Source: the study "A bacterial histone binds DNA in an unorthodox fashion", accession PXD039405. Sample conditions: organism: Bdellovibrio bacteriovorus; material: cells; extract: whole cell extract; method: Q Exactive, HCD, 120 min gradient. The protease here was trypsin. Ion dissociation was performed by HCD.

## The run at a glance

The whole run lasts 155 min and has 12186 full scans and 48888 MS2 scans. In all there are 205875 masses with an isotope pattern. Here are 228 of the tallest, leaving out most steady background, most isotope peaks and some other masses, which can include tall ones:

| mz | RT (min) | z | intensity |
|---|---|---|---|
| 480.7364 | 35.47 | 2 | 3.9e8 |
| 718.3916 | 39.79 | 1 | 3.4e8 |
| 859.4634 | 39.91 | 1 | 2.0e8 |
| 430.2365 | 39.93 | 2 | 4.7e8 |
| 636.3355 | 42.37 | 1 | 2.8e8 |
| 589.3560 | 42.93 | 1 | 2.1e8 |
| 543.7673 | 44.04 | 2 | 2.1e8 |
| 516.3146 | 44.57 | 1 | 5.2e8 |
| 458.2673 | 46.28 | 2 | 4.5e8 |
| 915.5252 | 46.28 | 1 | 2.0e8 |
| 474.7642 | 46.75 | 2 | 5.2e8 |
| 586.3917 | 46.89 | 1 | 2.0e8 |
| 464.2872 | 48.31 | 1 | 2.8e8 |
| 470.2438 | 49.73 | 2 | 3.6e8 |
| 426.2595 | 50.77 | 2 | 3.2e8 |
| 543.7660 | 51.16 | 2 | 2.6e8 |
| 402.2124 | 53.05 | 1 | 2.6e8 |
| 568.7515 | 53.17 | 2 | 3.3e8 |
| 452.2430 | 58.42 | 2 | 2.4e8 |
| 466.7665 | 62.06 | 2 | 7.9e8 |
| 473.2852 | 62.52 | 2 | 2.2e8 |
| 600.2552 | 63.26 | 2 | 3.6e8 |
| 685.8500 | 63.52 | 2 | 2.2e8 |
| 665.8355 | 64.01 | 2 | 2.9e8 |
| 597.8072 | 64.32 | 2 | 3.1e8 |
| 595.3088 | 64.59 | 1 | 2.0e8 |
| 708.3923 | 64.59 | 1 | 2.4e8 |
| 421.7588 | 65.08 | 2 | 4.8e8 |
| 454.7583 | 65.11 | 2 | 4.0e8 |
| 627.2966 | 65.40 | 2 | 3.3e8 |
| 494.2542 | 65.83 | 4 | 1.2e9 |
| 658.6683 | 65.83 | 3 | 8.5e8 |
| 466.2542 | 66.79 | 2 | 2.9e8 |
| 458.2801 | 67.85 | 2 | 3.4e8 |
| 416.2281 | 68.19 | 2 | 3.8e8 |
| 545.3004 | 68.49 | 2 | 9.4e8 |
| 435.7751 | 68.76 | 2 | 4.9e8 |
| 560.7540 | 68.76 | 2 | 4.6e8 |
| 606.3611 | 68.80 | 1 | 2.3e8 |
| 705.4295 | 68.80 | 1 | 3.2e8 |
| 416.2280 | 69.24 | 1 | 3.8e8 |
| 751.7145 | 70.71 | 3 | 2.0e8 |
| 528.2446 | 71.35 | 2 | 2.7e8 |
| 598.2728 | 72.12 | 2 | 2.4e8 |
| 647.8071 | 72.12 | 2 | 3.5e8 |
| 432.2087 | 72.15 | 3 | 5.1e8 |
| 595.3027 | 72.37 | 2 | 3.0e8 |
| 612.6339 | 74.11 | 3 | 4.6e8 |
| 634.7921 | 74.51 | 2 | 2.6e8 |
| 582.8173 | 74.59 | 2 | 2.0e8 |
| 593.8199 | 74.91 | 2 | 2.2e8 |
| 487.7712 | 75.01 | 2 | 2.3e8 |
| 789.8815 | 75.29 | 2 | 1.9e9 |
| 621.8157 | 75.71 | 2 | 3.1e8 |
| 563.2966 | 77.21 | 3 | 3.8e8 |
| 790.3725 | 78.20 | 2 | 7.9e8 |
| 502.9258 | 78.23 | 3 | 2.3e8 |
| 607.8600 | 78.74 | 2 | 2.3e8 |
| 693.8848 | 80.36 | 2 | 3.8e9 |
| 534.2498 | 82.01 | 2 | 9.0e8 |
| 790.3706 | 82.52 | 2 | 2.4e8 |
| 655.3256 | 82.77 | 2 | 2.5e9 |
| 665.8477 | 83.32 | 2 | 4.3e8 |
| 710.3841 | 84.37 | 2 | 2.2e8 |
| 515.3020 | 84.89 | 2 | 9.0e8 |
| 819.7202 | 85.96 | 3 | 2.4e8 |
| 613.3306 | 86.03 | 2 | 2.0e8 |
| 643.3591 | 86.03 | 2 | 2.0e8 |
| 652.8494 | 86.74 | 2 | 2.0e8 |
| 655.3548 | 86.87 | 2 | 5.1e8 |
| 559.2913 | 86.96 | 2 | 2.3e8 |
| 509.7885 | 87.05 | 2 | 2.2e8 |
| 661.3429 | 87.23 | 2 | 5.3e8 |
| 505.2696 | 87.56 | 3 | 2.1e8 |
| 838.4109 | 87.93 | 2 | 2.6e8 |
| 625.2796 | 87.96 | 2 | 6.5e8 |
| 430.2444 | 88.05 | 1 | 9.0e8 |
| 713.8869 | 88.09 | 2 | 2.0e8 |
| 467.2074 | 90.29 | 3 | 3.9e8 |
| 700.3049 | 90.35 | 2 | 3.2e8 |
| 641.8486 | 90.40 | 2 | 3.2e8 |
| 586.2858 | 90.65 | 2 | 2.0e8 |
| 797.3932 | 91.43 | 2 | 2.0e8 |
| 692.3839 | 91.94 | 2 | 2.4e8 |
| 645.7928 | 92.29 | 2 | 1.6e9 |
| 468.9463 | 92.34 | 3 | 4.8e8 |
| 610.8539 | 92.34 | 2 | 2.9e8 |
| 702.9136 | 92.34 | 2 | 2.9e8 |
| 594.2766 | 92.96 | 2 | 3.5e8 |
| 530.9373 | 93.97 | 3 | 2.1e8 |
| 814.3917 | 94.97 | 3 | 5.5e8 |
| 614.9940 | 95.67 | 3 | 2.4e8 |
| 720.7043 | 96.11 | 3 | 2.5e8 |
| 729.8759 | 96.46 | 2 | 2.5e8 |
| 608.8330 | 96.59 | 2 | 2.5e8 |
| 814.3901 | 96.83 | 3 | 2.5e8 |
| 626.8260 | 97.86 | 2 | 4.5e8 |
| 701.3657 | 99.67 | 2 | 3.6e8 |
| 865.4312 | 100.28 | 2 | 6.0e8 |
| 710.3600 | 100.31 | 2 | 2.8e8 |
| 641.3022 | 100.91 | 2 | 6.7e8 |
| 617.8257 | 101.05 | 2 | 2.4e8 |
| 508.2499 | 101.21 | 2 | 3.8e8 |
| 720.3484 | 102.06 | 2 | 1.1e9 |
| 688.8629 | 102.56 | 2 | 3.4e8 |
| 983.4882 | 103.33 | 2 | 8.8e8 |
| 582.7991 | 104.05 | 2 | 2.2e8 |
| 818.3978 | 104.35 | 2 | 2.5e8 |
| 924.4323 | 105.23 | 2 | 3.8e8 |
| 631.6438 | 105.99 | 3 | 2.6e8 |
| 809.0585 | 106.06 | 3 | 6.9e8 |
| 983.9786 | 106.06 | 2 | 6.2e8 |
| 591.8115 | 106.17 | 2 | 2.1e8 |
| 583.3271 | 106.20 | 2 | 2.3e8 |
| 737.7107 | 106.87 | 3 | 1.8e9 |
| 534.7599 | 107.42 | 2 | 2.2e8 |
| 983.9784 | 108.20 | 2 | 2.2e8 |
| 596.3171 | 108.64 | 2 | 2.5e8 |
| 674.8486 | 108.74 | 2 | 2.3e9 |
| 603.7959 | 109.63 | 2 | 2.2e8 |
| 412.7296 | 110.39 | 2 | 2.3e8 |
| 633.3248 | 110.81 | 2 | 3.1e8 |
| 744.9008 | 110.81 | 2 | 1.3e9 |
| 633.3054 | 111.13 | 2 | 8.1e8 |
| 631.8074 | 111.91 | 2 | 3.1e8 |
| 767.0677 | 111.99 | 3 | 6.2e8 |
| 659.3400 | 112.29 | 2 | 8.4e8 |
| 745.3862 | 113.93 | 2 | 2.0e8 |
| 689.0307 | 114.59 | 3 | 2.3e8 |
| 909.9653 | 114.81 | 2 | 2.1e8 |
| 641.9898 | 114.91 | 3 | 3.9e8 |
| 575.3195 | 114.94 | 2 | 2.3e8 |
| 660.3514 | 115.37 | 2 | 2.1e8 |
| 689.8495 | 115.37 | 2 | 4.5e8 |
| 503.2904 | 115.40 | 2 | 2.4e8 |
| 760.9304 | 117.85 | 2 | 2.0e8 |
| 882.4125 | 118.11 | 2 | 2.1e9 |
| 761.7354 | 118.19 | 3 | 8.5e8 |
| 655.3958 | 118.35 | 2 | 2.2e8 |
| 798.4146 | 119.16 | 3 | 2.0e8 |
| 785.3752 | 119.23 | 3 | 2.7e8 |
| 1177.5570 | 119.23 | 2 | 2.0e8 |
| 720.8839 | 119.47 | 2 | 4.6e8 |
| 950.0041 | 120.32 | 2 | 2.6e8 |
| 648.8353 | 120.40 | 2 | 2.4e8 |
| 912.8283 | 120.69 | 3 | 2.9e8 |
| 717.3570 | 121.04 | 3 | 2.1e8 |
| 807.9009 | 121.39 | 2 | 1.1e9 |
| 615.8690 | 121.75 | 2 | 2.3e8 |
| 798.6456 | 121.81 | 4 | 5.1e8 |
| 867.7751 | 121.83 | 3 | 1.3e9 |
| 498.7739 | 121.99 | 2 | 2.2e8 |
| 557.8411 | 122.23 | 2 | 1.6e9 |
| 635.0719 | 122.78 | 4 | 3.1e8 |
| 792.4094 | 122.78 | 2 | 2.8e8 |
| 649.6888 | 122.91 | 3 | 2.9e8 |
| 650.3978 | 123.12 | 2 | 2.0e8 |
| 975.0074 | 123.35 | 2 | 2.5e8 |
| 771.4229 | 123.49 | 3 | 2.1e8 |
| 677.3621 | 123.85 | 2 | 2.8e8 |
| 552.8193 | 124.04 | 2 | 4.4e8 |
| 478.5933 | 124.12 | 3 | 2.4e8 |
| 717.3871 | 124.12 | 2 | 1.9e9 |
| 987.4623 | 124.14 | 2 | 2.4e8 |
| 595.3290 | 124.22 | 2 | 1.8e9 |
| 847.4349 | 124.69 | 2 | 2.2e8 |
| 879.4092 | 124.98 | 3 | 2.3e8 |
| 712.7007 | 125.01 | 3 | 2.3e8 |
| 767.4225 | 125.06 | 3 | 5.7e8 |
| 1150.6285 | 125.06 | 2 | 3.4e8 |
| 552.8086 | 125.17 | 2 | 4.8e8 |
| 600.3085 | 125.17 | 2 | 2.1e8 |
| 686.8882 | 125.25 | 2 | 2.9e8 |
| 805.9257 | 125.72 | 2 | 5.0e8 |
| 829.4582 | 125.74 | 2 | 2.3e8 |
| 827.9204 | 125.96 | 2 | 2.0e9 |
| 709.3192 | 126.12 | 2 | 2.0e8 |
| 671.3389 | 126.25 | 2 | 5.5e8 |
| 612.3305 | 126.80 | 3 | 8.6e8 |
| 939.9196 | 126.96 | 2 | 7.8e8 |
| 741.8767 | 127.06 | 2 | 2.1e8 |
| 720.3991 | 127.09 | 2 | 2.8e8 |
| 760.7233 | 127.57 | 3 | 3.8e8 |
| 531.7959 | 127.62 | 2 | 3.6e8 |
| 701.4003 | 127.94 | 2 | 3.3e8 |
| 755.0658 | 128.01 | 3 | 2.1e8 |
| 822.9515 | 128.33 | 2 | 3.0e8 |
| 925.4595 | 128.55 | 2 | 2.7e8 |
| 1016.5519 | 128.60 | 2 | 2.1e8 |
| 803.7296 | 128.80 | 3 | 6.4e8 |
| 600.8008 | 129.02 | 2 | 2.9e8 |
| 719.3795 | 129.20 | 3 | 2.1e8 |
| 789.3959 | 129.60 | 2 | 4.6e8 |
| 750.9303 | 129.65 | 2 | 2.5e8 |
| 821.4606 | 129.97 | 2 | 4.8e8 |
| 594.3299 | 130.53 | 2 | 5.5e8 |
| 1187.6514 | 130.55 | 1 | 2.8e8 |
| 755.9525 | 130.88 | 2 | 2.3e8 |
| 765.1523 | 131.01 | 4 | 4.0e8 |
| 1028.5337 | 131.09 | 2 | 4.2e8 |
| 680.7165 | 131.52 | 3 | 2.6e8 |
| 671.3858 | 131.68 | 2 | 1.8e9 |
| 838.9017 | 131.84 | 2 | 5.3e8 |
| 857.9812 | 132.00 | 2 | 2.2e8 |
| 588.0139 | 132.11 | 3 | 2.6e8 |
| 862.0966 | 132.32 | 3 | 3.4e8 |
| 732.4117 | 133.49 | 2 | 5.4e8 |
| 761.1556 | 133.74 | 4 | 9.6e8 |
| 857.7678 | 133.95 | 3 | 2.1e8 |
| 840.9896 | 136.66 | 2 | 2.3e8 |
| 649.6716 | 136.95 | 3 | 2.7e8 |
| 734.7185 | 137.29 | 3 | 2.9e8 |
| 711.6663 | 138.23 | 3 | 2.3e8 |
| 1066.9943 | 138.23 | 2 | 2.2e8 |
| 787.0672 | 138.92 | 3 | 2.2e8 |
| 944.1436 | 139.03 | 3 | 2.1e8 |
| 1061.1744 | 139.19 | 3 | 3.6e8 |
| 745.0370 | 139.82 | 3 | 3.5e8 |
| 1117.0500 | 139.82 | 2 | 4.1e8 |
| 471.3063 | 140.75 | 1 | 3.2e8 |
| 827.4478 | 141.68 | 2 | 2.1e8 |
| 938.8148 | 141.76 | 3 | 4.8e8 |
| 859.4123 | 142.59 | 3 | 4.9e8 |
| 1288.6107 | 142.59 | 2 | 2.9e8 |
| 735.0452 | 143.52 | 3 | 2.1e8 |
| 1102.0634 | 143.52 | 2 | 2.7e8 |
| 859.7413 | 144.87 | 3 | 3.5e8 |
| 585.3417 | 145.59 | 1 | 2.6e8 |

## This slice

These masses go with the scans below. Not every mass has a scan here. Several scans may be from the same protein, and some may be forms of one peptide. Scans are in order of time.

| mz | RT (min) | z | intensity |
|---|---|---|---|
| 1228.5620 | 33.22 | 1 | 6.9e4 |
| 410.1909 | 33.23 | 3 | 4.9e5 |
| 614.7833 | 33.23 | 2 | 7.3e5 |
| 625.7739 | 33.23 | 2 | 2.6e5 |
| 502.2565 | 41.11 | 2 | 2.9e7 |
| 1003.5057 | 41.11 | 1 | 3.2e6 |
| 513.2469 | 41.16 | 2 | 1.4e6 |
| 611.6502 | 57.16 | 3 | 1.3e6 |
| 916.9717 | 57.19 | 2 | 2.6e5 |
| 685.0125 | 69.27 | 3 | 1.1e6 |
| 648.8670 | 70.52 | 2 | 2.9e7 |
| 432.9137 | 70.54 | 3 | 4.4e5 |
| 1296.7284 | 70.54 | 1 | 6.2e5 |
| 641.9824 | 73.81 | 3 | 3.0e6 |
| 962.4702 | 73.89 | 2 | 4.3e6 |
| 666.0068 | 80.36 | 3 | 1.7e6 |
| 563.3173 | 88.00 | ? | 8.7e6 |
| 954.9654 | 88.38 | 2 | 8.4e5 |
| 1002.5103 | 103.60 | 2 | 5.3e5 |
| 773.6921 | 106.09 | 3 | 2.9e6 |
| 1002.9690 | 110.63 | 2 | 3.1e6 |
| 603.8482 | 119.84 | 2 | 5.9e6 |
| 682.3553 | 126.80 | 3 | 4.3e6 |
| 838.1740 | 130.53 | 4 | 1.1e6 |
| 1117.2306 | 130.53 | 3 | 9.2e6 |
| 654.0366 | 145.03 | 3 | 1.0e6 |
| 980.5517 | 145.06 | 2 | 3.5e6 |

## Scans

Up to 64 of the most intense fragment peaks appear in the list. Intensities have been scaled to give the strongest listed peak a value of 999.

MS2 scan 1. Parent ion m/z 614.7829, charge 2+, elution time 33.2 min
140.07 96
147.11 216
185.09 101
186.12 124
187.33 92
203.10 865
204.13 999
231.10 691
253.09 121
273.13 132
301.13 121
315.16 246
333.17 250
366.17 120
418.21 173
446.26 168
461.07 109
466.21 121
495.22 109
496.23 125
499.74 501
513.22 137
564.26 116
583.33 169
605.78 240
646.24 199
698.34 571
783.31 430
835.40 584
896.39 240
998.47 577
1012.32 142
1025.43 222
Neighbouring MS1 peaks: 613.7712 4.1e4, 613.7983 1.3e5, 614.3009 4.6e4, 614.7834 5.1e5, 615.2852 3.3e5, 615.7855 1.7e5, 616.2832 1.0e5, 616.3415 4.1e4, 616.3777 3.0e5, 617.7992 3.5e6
Best hit: TEYHDHLEGK [almost certain, 99%]
Annotated peaks: 147.11 is y1, 186.12 is y2-H2O, 203.10 is a2, 204.13 is y2, 231.10 is b2, 253.09 is internal HD, 273.13 is internal YH-CO, 301.13 is internal YH, 315.16 is y3-H2O, 333.17 is y3, 366.17 is internal DHL, 418.21 is y7++, 446.26 is y4, 495.22 is internal DHLE, 499.74 is y8++, 513.22 is b8++, 564.26 is y9++, 605.78 is parent-H2O++, 646.24 is b5, 698.34 is y6, 783.31 is b6, 835.40 is y7, 896.39 is b7, 998.47 is y8, 1025.43 is b8

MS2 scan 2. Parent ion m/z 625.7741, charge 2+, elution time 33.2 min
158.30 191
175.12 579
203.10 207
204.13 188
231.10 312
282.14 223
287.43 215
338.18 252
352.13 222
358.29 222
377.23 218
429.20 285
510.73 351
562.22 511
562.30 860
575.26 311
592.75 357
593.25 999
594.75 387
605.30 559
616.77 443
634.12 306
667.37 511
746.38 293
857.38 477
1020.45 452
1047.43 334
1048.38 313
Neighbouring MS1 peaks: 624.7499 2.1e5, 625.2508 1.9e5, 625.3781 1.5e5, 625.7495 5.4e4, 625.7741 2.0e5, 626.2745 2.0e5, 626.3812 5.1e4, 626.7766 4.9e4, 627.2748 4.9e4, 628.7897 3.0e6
Compared with scan 1, this peptide measures about 21.98 Da heavier. The peaks in common include that scan's b2 and y2. Moved by the same mass, divided by the ion's charge: scan 1's y7 to 857.38, y7++ to 429.20, y8 to 1020.45, y8++ to 510.73, y9++ to 575.26.
Best hit: TEYHDHLEGK with a sodium ion in place of a proton (+21.982 Da); the site is not settled [highly likely, 90%]
Annotated peaks: 203.10 is a2, 204.13 is y2, 231.10 is b2, 429.20 is y7++, 510.73 is y8++, 575.26 is y9++, 605.30 is y5, 616.77 is parent-H2O++, 857.38 is y7, 1020.45 is y8

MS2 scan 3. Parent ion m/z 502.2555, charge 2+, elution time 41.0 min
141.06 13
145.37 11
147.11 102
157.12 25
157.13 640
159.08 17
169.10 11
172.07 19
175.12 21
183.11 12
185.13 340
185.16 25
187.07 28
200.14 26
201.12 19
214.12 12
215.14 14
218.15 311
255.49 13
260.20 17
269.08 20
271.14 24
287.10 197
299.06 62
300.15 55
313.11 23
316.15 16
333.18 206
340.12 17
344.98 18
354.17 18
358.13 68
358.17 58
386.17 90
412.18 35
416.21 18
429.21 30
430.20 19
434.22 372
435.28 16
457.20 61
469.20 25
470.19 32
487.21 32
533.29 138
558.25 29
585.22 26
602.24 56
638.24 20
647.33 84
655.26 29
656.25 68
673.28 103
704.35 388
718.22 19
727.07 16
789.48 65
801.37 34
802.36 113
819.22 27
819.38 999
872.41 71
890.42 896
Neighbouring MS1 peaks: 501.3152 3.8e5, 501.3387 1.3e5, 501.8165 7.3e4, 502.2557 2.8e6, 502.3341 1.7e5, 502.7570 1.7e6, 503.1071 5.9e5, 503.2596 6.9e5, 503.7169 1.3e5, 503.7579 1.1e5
Best hit: IADGNVTDAK [almost certain, 99%]
Annotated peaks: 147.11 is y1, 157.13 is a2, 159.08 is internal AD-CO, 172.07 is internal GN, 185.13 is b2, 187.07 is internal AD, 200.14 is y2-H2O, 201.12 is y2-NH3, 214.12 is internal NV, 218.15 is y2, 271.14 is internal GNV, 287.10 is internal DGN, 300.15 is b3, 316.15 is y3-NH3, 333.18 is y3, 358.13 is internal ADGN, 386.17 is internal DGNV, 416.21 is y4-H2O, 434.22 is y4, 533.29 is y5, 647.33 is y6, 704.35 is y7, 801.37 is y8-H2O, 819.38 is y8, 872.41 is y9-H2O, 890.42 is y9

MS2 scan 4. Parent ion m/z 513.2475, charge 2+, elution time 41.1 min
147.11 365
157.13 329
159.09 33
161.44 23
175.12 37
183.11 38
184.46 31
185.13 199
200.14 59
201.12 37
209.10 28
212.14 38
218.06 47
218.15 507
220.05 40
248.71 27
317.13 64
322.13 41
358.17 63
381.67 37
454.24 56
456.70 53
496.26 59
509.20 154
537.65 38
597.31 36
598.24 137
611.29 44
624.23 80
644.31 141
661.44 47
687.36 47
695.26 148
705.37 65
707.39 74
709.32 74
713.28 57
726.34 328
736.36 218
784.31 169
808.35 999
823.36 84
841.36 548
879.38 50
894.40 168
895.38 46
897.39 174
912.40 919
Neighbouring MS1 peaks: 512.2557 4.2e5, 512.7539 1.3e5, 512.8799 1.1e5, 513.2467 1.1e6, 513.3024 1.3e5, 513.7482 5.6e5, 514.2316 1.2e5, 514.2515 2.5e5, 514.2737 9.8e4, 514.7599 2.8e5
Relative to scan 3, this peptide measures about 21.98 Da heavier. The peaks in common include that scan's b2, y1 and y2. Shifted by that mass: that scan's y7 to 726.34, y8 to 841.36, y9 to 912.40.
Best hit: IADGNVTDAK and a sodium ion in place of a proton (+21.982 Da), position not fixed by the fragments [highly likely, 90%]
Annotated peaks: 147.11 is y1, 157.13 is a2, 185.13 is b2, 200.14 is y2-H2O, 201.12 is y2-NH3, 218.15 is y2, 456.70 is y9++, 726.34 is y7, 808.35 is b8, 823.36 is y8-H2O, 841.36 is y8, 879.38 is b9, 895.38 is y9-NH3, 912.40 is y9

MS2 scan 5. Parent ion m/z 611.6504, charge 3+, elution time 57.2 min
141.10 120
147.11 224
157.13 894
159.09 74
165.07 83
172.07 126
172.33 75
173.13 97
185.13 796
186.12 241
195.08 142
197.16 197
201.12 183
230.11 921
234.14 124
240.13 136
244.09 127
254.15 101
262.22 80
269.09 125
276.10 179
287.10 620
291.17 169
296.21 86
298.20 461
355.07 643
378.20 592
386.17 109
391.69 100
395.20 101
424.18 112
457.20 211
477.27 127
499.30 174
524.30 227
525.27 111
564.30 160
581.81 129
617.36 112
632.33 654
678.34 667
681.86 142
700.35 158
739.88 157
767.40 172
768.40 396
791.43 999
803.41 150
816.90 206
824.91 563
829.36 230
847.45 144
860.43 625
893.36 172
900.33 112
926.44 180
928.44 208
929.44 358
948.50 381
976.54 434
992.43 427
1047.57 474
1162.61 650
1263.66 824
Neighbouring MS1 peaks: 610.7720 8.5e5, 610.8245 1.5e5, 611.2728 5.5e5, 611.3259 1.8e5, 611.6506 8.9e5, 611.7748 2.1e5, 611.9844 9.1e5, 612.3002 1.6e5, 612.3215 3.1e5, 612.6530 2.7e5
Against scan 3, the neutral mass is about 829.43 Da heavier. The peaks in common include scan 3's b2 and y1. Shifted by that mass: that scan's y2 to 1047.57 (y10 here), y3 to 1162.61 (y11 here), y4 to 1263.66 (y12 here).
Best hit: IADGNVTDAK(cam)INSVSGSK [highly likely, 90%]
Annotated peaks: 147.11 is y1, 157.13 is a2, 172.07 is internal GN, 173.13 is internal VT-CO, 185.13 is b2, 201.12 is internal VT, 234.14 is y2, 244.09 is internal ADG, 287.10 is internal DGN, 291.17 is y3, 378.20 is y4, 386.17 is internal DGNV, 477.27 is y5, 524.30 is y10++, 564.30 is y6, 581.81 is y11++, 632.33 is y12++, 678.34 is y7, 681.86 is y13++, 767.40 is y15++, 791.43 is y8, 824.91 is y16++, 860.43 is y17++, 976.54 is y9, 1047.57 is y10, 1162.61 is y11, 1263.66 is y12

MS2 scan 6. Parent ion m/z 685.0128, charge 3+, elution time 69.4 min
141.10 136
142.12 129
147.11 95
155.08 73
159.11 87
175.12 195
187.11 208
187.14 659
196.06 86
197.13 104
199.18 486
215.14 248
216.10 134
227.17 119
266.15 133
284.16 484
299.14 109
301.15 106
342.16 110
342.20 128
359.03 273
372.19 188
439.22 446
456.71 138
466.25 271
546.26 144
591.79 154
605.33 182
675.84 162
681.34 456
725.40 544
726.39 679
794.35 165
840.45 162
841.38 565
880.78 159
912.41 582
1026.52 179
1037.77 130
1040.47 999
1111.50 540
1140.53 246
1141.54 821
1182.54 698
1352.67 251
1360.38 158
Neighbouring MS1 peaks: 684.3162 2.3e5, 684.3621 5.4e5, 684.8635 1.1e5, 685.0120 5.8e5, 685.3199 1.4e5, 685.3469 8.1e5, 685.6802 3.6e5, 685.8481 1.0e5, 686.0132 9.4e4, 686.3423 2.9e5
Best hit: ITSVSNVAVAAGAAC(cam)GGTPHGR [highly likely, 90%]
Annotated peaks: 159.11 is internal SV-CO, 175.12 is y1, 187.11 is internal SV, 187.14 is a2, 197.13 is b2-H2O, 215.14 is b2, 216.10 is internal GGT, 284.16 is b3-H2O, 301.15 is internal VSN, 372.19 is internal SNVA, 456.71 is y9++, 466.25 is y4, 591.79 is y13++, 681.34 is y7, 841.38 is y8, 912.41 is y9, 1040.47 is y11, 1111.50 is y12, 1182.54 is y13, 1352.67 is y15

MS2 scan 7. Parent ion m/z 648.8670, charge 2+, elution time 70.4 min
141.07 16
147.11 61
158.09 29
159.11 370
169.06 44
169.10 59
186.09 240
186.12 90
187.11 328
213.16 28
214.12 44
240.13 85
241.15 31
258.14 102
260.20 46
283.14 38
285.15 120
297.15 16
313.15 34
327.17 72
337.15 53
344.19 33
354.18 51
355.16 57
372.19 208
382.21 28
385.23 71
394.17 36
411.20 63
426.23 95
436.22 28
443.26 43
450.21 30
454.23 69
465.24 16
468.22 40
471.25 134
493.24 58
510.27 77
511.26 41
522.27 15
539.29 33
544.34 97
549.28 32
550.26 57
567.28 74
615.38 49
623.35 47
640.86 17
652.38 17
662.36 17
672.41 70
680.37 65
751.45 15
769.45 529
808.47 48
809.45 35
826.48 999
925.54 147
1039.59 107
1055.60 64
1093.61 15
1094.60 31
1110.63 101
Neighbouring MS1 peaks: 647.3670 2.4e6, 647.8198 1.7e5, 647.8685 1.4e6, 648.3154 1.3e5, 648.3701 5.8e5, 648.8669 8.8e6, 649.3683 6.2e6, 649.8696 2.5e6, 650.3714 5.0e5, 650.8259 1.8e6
Best hit: SVANVGPGAGQVLK [almost certain, 99%]
Annotated peaks: 147.11 is y1, 158.09 is internal AN-CO, 159.11 is a2, 169.10 is b2-H2O, 186.09 is internal AN, 186.12 is internal NV-CO, 187.11 is b2, 213.16 is internal VL, 214.12 is internal NV, 240.13 is b3-H2O, 258.14 is b3, 260.20 is y2, 283.14 is internal GPGA, 285.15 is internal VAN, 344.19 is a4, 354.18 is b4-H2O, 355.16 is b4-NH3, 372.19 is b4, 385.23 is y8++, 411.20 is internal PGAGQ, 443.26 is a5, 454.23 is b5-NH3, 471.25 is b5, 510.27 is b6-H2O, 544.34 is y5, 615.38 is y6, 672.41 is y7, 769.45 is y8, 809.45 is y9-NH3, 826.48 is y9, 925.54 is y10, 1039.59 is y11, 1093.61 is y12-NH3, 1110.63 is y12

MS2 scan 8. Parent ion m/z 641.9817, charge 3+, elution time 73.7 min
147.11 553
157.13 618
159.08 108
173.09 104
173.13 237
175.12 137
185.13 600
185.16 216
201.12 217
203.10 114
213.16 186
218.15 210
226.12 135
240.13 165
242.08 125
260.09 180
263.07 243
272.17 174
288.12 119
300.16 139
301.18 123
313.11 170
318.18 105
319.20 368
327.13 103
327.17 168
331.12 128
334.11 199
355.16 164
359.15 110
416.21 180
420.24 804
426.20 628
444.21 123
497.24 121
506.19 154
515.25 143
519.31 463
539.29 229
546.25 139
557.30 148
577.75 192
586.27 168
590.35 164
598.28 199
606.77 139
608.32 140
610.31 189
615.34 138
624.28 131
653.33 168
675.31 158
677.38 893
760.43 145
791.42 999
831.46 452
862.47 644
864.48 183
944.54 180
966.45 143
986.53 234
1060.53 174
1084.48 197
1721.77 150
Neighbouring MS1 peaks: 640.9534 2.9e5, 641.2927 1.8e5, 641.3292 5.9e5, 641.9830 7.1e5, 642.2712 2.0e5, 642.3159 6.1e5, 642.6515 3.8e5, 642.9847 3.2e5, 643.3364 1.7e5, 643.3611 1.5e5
Best hit: IADGSIATADM(ox)ANSAVTTAK [almost certain, 99%]
Annotated peaks: 147.11 is y1, 157.13 is a2, 159.08 is internal SA, 173.09 is internal AT, 185.13 is b2, 201.12 is y2-NH3, 203.10 is internal TT, 218.15 is y2, 242.08 is internal DGS-H2O, 260.09 is internal DGS, 263.07 is internal DM(ox), 288.12 is internal TAD, 300.16 is b3, 301.18 is y3-H2O, 319.20 is y3, 331.12 is internal ADGS, 334.11 is internal ADM(ox), 416.21 is a5, 420.24 is y4, 426.20 is b5-H2O, 444.21 is b5, 519.31 is y5, 539.29 is b6-H2O, 557.30 is b6, 590.35 is y6, 598.28 is y12++, 675.31 is y14-H2O++, 677.38 is y7, 791.42 is y8, 862.47 is y9, 1060.53 is y11-CH4SO, 1721.77 is y18-H2O

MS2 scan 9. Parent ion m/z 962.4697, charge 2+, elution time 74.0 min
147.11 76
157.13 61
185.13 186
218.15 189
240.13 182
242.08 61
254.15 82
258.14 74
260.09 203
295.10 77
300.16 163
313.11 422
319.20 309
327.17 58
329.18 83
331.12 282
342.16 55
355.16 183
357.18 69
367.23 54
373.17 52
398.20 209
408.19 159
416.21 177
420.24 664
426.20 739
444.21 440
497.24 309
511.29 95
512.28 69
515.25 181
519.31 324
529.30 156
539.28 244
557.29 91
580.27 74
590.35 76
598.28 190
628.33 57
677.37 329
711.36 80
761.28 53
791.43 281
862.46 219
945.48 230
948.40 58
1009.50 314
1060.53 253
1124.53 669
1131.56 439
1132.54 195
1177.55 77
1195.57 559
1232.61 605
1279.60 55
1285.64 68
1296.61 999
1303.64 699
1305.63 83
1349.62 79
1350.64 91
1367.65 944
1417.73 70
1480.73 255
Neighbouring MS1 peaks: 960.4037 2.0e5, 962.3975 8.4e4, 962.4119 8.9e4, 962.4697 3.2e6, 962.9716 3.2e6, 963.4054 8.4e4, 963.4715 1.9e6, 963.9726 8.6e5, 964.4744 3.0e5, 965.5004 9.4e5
Same neutral mass as scan 8, at another charge and at about the same time. Recurring here: scan 8's y3, y4, y5, y6, y7, y8, y9 and y12++.
Best hit: IADGSIATADM(ox)ANSAVTTAK [almost certain, 99%]
Annotated peaks: 147.11 is y1, 157.13 is a2, 185.13 is b2, 218.15 is y2, 240.13 is internal GSI-H2O, 242.08 is internal DGS-H2O, 258.14 is internal GSI, 260.09 is internal DGS, 300.16 is b3, 319.20 is y3, 329.18 is a4, 331.12 is internal ADGS, 357.18 is b4, 373.17 is internal DGSI, 416.21 is a5, 420.24 is y4, 426.20 is b5-H2O, 444.21 is b5, 519.31 is y5, 529.30 is a6, 539.28 is b6-H2O, 557.29 is b6, 590.35 is y6, 598.28 is y12++, 628.33 is b7, 677.37 is y7, 711.36 is b8-H2O, 791.43 is y8, 862.46 is y9, 1009.50 is y10, 1060.53 is y11-CH4SO, 1124.53 is y11, 1131.56 is y12-CH4SO, 1177.55 is y12-H2O, 1195.57 is y12, 1232.61 is y13-CH4SO, 1279.60 is y13-NH3, 1296.61 is y13, 1303.64 is y14-CH4SO, 1349.62 is y14-H2O, 1350.64 is y14-NH3, 1367.65 is y14, 1480.73 is y15

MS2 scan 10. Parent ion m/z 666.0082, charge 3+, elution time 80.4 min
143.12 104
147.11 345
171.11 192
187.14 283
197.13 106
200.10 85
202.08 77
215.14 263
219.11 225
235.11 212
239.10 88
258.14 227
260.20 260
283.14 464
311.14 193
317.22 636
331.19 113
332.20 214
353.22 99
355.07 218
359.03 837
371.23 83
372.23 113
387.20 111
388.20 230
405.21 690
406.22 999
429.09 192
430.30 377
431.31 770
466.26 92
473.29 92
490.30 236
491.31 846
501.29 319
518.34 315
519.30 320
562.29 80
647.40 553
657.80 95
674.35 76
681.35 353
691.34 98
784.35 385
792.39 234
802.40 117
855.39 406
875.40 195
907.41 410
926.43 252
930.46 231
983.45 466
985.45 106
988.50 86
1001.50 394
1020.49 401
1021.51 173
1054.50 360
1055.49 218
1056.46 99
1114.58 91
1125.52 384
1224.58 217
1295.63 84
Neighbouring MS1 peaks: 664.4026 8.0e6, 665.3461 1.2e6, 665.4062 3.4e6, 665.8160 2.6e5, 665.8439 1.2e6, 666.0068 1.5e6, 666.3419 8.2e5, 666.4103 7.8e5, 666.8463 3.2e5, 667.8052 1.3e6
Compared with scan 6, the neutral mass is about 57.01 Da lighter. Shared peaks include that scan's b2, y4 and y7. Shifted by that mass: that scan's y8 to 784.35, y9 to 855.39, y11 to 983.45, y12 to 1054.50, y13 to 1125.52.
Best hit: ITSVSNVAVAAGAACGGTPHGR [almost certain, 99%]
Annotated peaks: 187.14 is a2, 197.13 is b2-H2O, 200.10 is internal AAG, 215.14 is b2, 466.26 is y4, 681.35 is y7, 784.35 is y8, 855.39 is y9, 926.43 is y10, 983.45 is y11, 1054.50 is y12, 1125.52 is y13, 1224.58 is y14, 1295.63 is y15

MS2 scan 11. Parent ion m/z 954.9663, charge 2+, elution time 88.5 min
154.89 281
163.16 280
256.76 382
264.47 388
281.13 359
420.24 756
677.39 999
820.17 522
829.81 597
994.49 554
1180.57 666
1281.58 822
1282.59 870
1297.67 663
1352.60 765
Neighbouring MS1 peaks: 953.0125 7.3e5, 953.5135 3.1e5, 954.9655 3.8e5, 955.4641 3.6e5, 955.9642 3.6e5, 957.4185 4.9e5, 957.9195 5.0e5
Relative to scan 9, the neutral mass is about 15.01 Da lighter. Shared peaks include scan 9's y4 and y7. Moved by the same mass: that scan's y10 to 994.49, y12 to 1180.57, y13 to 1281.58.
Best hit: IADGSIATADMAN(deam)SAVTTAK [highly likely, 90%]
Annotated peaks: 420.24 is y4, 677.39 is y7, 994.49 is y10, 1180.57 is y12, 1281.58 is y13, 1282.59 is y13 13C

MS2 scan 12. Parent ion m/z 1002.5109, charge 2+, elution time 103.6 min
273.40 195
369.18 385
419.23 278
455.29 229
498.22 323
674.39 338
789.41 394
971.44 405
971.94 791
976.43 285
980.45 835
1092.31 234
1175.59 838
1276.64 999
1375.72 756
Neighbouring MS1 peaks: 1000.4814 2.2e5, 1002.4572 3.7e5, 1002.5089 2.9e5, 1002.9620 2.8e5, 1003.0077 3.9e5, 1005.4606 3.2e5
Best hit: IEDGTIVTSDIADAAINSAK [highly likely, 90%]
Annotated peaks: 419.23 is y4, 498.22 is b5-H2O, 674.39 is y7, 789.41 is y8, 1175.59 is y12, 1276.64 is y13, 1375.72 is y14

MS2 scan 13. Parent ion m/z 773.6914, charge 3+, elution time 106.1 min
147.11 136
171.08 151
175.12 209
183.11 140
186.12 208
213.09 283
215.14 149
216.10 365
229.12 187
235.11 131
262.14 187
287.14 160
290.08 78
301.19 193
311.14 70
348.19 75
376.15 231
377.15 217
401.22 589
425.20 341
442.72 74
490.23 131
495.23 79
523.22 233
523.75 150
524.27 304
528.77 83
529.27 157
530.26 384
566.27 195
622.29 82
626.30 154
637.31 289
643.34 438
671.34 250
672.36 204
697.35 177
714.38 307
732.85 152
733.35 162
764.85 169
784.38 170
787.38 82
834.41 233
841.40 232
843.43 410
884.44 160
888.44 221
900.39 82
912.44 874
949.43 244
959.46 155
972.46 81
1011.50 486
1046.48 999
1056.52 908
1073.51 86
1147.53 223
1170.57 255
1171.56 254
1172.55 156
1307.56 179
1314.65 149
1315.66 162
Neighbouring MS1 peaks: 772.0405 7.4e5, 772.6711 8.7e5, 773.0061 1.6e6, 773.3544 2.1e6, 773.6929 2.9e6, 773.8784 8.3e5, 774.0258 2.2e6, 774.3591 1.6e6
Best hit: unassigned
Seems to contain ions of: IEGGTFGYC(cam)EETEEAIEPER, charge 3, m/z 772.67; its peaks: 175.12 is y1, 401.22 is y3, 530.26 is y4, 643.34 is y5, 714.38 is y6, 972.46 is y8, 1073.51 is y9

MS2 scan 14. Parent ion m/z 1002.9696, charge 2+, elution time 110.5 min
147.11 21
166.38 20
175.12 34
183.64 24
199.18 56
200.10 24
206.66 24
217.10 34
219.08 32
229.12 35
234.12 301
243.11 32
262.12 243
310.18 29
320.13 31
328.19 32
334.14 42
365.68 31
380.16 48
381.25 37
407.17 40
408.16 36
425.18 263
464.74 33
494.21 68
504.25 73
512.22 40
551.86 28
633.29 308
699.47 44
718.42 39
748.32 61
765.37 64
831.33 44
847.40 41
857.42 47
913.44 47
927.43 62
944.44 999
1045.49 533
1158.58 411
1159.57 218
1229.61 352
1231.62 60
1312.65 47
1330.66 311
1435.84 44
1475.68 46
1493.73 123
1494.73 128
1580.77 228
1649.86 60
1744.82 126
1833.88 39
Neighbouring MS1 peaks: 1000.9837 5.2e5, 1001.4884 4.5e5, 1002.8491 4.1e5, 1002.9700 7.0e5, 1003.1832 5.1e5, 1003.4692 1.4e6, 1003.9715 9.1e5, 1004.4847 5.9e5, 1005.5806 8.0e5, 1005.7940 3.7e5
Best hit: NFYSYTALTPVDENNTR [almost certain, 99%]
Annotated peaks: 175.12 is y1, 234.12 is a2, 262.12 is b2, 407.17 is b3-H2O, 408.16 is b3-NH3, 425.18 is b3, 494.21 is b4-H2O, 504.25 is y4, 512.22 is b4, 633.29 is y5, 748.32 is y6, 847.40 is y7, 927.43 is y8-NH3, 944.44 is y8, 1045.49 is y9, 1158.58 is y10, 1229.61 is y11, 1312.65 is y12-H2O, 1330.66 is y12, 1493.73 is y13, 1494.73 is y13 13C, 1580.77 is y14

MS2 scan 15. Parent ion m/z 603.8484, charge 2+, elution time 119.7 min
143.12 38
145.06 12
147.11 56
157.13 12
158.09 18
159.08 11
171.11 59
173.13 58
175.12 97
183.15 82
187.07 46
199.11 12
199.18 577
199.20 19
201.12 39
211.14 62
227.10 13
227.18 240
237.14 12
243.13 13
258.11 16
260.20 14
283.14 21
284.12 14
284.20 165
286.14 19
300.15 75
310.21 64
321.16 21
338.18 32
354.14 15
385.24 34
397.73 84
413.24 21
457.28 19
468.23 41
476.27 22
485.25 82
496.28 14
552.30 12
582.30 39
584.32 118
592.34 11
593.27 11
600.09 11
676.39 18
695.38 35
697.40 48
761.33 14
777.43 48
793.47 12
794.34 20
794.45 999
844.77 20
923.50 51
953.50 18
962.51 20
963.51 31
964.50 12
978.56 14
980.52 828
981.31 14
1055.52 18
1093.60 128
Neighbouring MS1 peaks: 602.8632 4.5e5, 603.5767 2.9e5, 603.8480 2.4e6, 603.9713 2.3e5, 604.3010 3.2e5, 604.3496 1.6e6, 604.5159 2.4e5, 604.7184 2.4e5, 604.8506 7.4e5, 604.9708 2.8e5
Best hit: ILGEPIVFYR [almost certain, 99%]
Annotated peaks: 143.12 is internal LG-CO, 158.09 is y1-NH3, 159.08 is internal GE-CO, 171.11 is internal LG, 175.12 is y1, 183.15 is internal PI-CO, 187.07 is internal GE, 199.11 is internal EP-CO, 199.18 is a2, 211.14 is internal PI, 227.10 is internal EP, 227.18 is b2, 284.12 is internal GEP, 284.20 is b3, 300.15 is internal LGE, 310.21 is internal PIV, 321.16 is y2-NH3, 338.18 is y2, 385.24 is a4, 397.73 is y6++, 413.24 is b4, 457.28 is internal PIVF, 468.23 is y3-NH3, 485.25 is y3, 584.32 is y4, 697.40 is y5, 777.43 is y6-NH3, 794.45 is y6, 923.50 is y7, 962.51 is y8-H2O, 980.52 is y8, 1093.60 is y9

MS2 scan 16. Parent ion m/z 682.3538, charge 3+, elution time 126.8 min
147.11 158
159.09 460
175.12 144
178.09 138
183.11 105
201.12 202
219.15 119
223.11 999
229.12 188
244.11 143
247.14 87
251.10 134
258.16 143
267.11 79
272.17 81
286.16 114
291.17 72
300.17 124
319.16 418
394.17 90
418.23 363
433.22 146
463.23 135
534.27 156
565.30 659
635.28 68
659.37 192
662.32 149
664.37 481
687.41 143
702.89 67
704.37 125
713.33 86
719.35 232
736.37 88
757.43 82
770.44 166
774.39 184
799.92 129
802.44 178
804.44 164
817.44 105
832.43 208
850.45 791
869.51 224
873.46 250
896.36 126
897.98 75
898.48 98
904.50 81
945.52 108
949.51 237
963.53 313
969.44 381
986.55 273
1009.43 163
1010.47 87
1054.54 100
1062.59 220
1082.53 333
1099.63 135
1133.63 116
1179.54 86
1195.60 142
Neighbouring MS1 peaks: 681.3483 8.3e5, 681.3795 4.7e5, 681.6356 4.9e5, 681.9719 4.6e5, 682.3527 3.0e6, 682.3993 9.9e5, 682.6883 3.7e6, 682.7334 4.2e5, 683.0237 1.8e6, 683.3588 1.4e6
Best hit: SYPVHEAQGLIWVFVGDK [almost certain, 99%]
Annotated peaks: 147.11 is y1, 159.09 is imm. W, 219.15 is internal VF-CO, 223.11 is a2, 247.14 is internal VF, 251.10 is b2, 258.16 is internal WV-CO, 267.11 is internal HE, 272.17 is internal IW-CO, 286.16 is internal WV, 300.17 is internal IW, 319.16 is y3, 418.23 is y4, 433.22 is internal WVF, 463.23 is internal PVHE, 534.27 is internal PVHEA, 565.30 is y5, 664.37 is y6, 713.33 is b6, 799.92 is y14++, 832.43 is y7-H2O, 850.45 is y7, 897.98 is y16++, 898.48 is y16++ 13C, 945.52 is y8-H2O, 963.53 is y8, 969.44 is b9, 1054.54 is a10, 1082.53 is b10, 1195.60 is b11

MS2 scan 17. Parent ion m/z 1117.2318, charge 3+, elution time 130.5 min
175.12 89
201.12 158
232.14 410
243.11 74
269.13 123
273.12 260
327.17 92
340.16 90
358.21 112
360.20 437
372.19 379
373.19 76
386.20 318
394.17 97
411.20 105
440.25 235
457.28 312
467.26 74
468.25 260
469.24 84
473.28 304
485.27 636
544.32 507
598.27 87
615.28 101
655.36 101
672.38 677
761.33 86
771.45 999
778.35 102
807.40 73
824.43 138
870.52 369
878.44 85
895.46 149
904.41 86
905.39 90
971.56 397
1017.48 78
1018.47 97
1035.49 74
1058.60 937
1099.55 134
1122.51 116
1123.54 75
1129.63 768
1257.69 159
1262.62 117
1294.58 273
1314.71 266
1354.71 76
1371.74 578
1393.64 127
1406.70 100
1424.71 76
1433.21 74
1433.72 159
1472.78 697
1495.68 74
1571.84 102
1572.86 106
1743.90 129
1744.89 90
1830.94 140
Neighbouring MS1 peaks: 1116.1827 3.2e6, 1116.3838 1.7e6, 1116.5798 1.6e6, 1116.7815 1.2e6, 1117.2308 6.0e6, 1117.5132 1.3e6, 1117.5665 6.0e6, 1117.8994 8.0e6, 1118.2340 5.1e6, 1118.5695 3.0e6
Best hit: VTGNIPGNAAGFYGSLSGDVTGGQASTVVQALQGR [almost certain, 99%]
Annotated peaks: 175.12 is y1, 201.12 is b2, 232.14 is y2, 243.11 is internal GNA, 269.13 is internal PGN, 273.12 is internal TGN, 340.16 is internal PGNA, 360.20 is y3, 372.19 is b4, 386.20 is internal TGNI, 411.20 is internal PGNAA, 457.28 is a5, 467.26 is b5-H2O, 468.25 is b5-NH3, 473.28 is y4, 485.27 is b5, 544.32 is y5, 655.36 is y6-NH3, 672.38 is y6, 771.45 is y7, 807.40 is b9-NH3, 824.43 is b9, 870.52 is y8, 878.44 is b10-NH3, 895.46 is b10, 971.56 is y9, 1058.60 is y10, 1099.55 is b12, 1129.63 is y11, 1257.69 is y12, 1262.62 is b13, 1314.71 is y13, 1354.71 is y14-NH3, 1371.74 is y14, 1424.71 is y30-NH3++, 1433.21 is y30++, 1433.72 is y30++ 13C, 1472.78 is y15, 1571.84 is y16, 1743.90 is y18, 1830.94 is y19

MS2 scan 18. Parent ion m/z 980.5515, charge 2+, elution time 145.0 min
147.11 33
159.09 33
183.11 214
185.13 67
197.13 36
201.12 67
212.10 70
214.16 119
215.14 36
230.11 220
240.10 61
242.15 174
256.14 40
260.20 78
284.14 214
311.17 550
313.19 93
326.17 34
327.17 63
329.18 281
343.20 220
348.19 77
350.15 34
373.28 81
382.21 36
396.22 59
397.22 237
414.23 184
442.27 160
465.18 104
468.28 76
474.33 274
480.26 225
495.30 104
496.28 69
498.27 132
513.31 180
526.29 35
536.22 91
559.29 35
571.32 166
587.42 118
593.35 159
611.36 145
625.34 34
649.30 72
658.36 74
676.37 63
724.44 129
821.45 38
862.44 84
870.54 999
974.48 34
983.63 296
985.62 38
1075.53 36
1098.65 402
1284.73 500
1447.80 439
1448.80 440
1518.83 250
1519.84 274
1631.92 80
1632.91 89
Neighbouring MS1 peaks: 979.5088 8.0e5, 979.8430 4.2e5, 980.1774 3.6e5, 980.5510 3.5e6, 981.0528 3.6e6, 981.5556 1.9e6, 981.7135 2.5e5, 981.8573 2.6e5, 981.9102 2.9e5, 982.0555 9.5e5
Best hit: VTQLAYWDIPWLTLLK [almost certain, 99%]
Annotated peaks: 147.11 is y1, 159.09 is imm. W, 183.11 is b2-H2O, 185.13 is internal LA, 197.13 is internal LT-H2O, 201.12 is b2, 212.10 is internal TQ-H2O, 214.16 is internal QL-CO, 215.14 is internal LT, 230.11 is internal TQ, 242.15 is internal QL, 256.14 is internal PW-CO, 260.20 is y2, 284.14 is internal PW, 311.17 is b3-H2O, 313.19 is internal QLA, 326.17 is internal DIP, 329.18 is b3, 343.20 is internal TQL, 348.19 is internal LAY, 350.15 is internal YW, 373.28 is y3, 397.22 is internal IPW, 442.27 is b4, 465.18 is internal YWD, 474.33 is y4, 495.30 is b5-H2O, 496.28 is b5-NH3, 498.27 is internal PWLT, 513.31 is b5, 536.22 is internal AYWD, 587.42 is y5, 611.36 is internal PWLTL, 658.36 is b6-H2O, 676.37 is b6, 724.44 is internal PWLTLL, 862.44 is b7, 870.54 is y7, 983.63 is y8, 1098.65 is y9, 1284.73 is y10, 1447.80 is y11, 1448.80 is y11 13C, 1518.83 is y12, 1519.84 is y12 13C, 1631.92 is y13, 1632.91 is y13 13C

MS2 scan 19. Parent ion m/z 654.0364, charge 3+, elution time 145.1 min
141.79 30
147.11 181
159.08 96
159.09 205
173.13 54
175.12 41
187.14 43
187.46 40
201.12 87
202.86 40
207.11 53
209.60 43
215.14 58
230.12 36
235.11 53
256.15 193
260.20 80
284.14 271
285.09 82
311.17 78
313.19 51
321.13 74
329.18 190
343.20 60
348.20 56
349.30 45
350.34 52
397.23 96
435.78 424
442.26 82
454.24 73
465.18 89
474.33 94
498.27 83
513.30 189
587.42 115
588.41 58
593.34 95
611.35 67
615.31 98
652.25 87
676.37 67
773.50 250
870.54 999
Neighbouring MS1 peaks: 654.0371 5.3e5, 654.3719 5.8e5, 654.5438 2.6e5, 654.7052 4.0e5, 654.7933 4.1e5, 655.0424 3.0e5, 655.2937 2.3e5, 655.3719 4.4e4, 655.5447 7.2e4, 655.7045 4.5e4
Same neutral mass as scan 18, in a different charge state and at about the same time. The peaks in common include that scan's b4, b5, b6, y1, y2, y4, y5 and y7.
Best hit: VTQLAYWDIPWLTLLK [almost certain, 99%]
Annotated peaks: 147.11 is y1, 159.09 is imm. W, 173.13 is a2, 187.14 is y3++, 201.12 is b2, 207.11 is internal AY-CO, 215.14 is internal LT, 230.12 is internal TQ, 235.11 is internal AY, 256.15 is internal PW-CO, 260.20 is y2, 284.14 is internal PW, 311.17 is b3-H2O, 313.19 is internal QLA, 329.18 is b3, 343.20 is internal TQL, 397.23 is internal IPW, 435.78 is y7++, 442.26 is b4, 465.18 is internal YWD, 474.33 is y4, 498.27 is internal PWLT, 513.30 is b5, 587.42 is y5, 611.35 is internal PWLTL, 676.37 is b6, 773.50 is y6, 870.54 is y7

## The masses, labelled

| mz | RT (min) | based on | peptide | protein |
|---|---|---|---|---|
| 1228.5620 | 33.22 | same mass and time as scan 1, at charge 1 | TEYHDHLEGK | cbaB |
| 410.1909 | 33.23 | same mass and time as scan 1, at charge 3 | TEYHDHLEGK | cbaB |
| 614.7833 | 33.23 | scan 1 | TEYHDHLEGK | cbaB |
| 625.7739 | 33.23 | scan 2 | TEYHDHLEGK plus a sodium ion in place of a proton (+21.982 Da), site not determined | cbaB |
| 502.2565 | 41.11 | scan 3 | IADGNVTDAK | Cell wall surface anchor family protein (Q6MJA9) |
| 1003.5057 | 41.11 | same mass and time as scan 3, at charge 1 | IADGNVTDAK | Cell wall surface anchor family protein (Q6MJA9) |
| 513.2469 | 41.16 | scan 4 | IADGNVTDAK with a sodium ion in place of a proton (+21.982 Da) (unlocalised) | Cell wall surface anchor family protein (Q6MJA9) |
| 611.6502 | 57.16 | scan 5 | IADGNVTDAK(cam)INSVSGSK | Cell wall surface anchor family protein (Q6MJA9) |
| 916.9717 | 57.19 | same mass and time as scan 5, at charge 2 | IADGNVTDAK(cam)INSVSGSK | Cell wall surface anchor family protein (Q6MJA9) |
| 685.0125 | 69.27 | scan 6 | ITSVSNVAVAAGAAC(cam)GGTPHGR | Cell wall surface anchor family protein (Q6MJA9) |
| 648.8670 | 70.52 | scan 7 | SVANVGPGAGQVLK | Cell wall surface anchor family protein (Q6MJA9) |
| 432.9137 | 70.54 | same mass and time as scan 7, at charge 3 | SVANVGPGAGQVLK | Cell wall surface anchor family protein (Q6MJA9) |
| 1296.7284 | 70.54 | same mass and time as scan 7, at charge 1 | SVANVGPGAGQVLK | Cell wall surface anchor family protein (Q6MJA9) |
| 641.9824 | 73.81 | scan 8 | IADGSIATADM(ox)ANSAVTTAK | Cell wall surface anchor family protein (Q6MJA9) |
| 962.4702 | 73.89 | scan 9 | IADGSIATADM(ox)ANSAVTTAK | Cell wall surface anchor family protein (Q6MJA9) |
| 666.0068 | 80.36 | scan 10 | ITSVSNVAVAAGAACGGTPHGR | Cell wall surface anchor family protein (Q6MJA9) |
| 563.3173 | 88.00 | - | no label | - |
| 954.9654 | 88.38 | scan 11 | IADGSIATADMAN(deam)SAVTTAK | Cell wall surface anchor family protein (Q6MJA9) |
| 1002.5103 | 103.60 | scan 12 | IEDGTIVTSDIADAAINSAK | Cell wall surface anchor family protein (Q6MJA9) |
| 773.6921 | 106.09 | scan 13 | no label | - |
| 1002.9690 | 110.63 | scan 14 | NFYSYTALTPVDENNTR | cbaB |
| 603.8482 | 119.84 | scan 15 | ILGEPIVFYR | cbaB |
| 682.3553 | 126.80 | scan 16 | SYPVHEAQGLIWVFVGDK | cbaB |
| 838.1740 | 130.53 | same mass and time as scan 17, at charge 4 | VTGNIPGNAAGFYGSLSGDVTGGQASTVVQALQGR | Cell wall surface anchor family protein (Q6MJA9) |
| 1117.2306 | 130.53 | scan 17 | VTGNIPGNAAGFYGSLSGDVTGGQASTVVQALQGR | Cell wall surface anchor family protein (Q6MJA9) |
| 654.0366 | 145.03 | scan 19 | VTQLAYWDIPWLTLLK | cbaB |
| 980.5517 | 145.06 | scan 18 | VTQLAYWDIPWLTLLK | cbaB |

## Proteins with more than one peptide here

- Scans 1, 2, 14, 15, 16, 18 and 19: 5 peptides of Oxidase-related protein (cbaB, Q6MI75). These scans cover residues 29-38, 104-121, 240-272 and 321-330 of its 346 residues.
- Scans 3, 4, 5, 6, 7, 8, 9, 10, 11, 12 and 17: 7 peptides of Cell wall surface anchor family protein (Bd2872, Q6MJA9). These scans cover residues 392-498 and 565-586 of its 626 residues.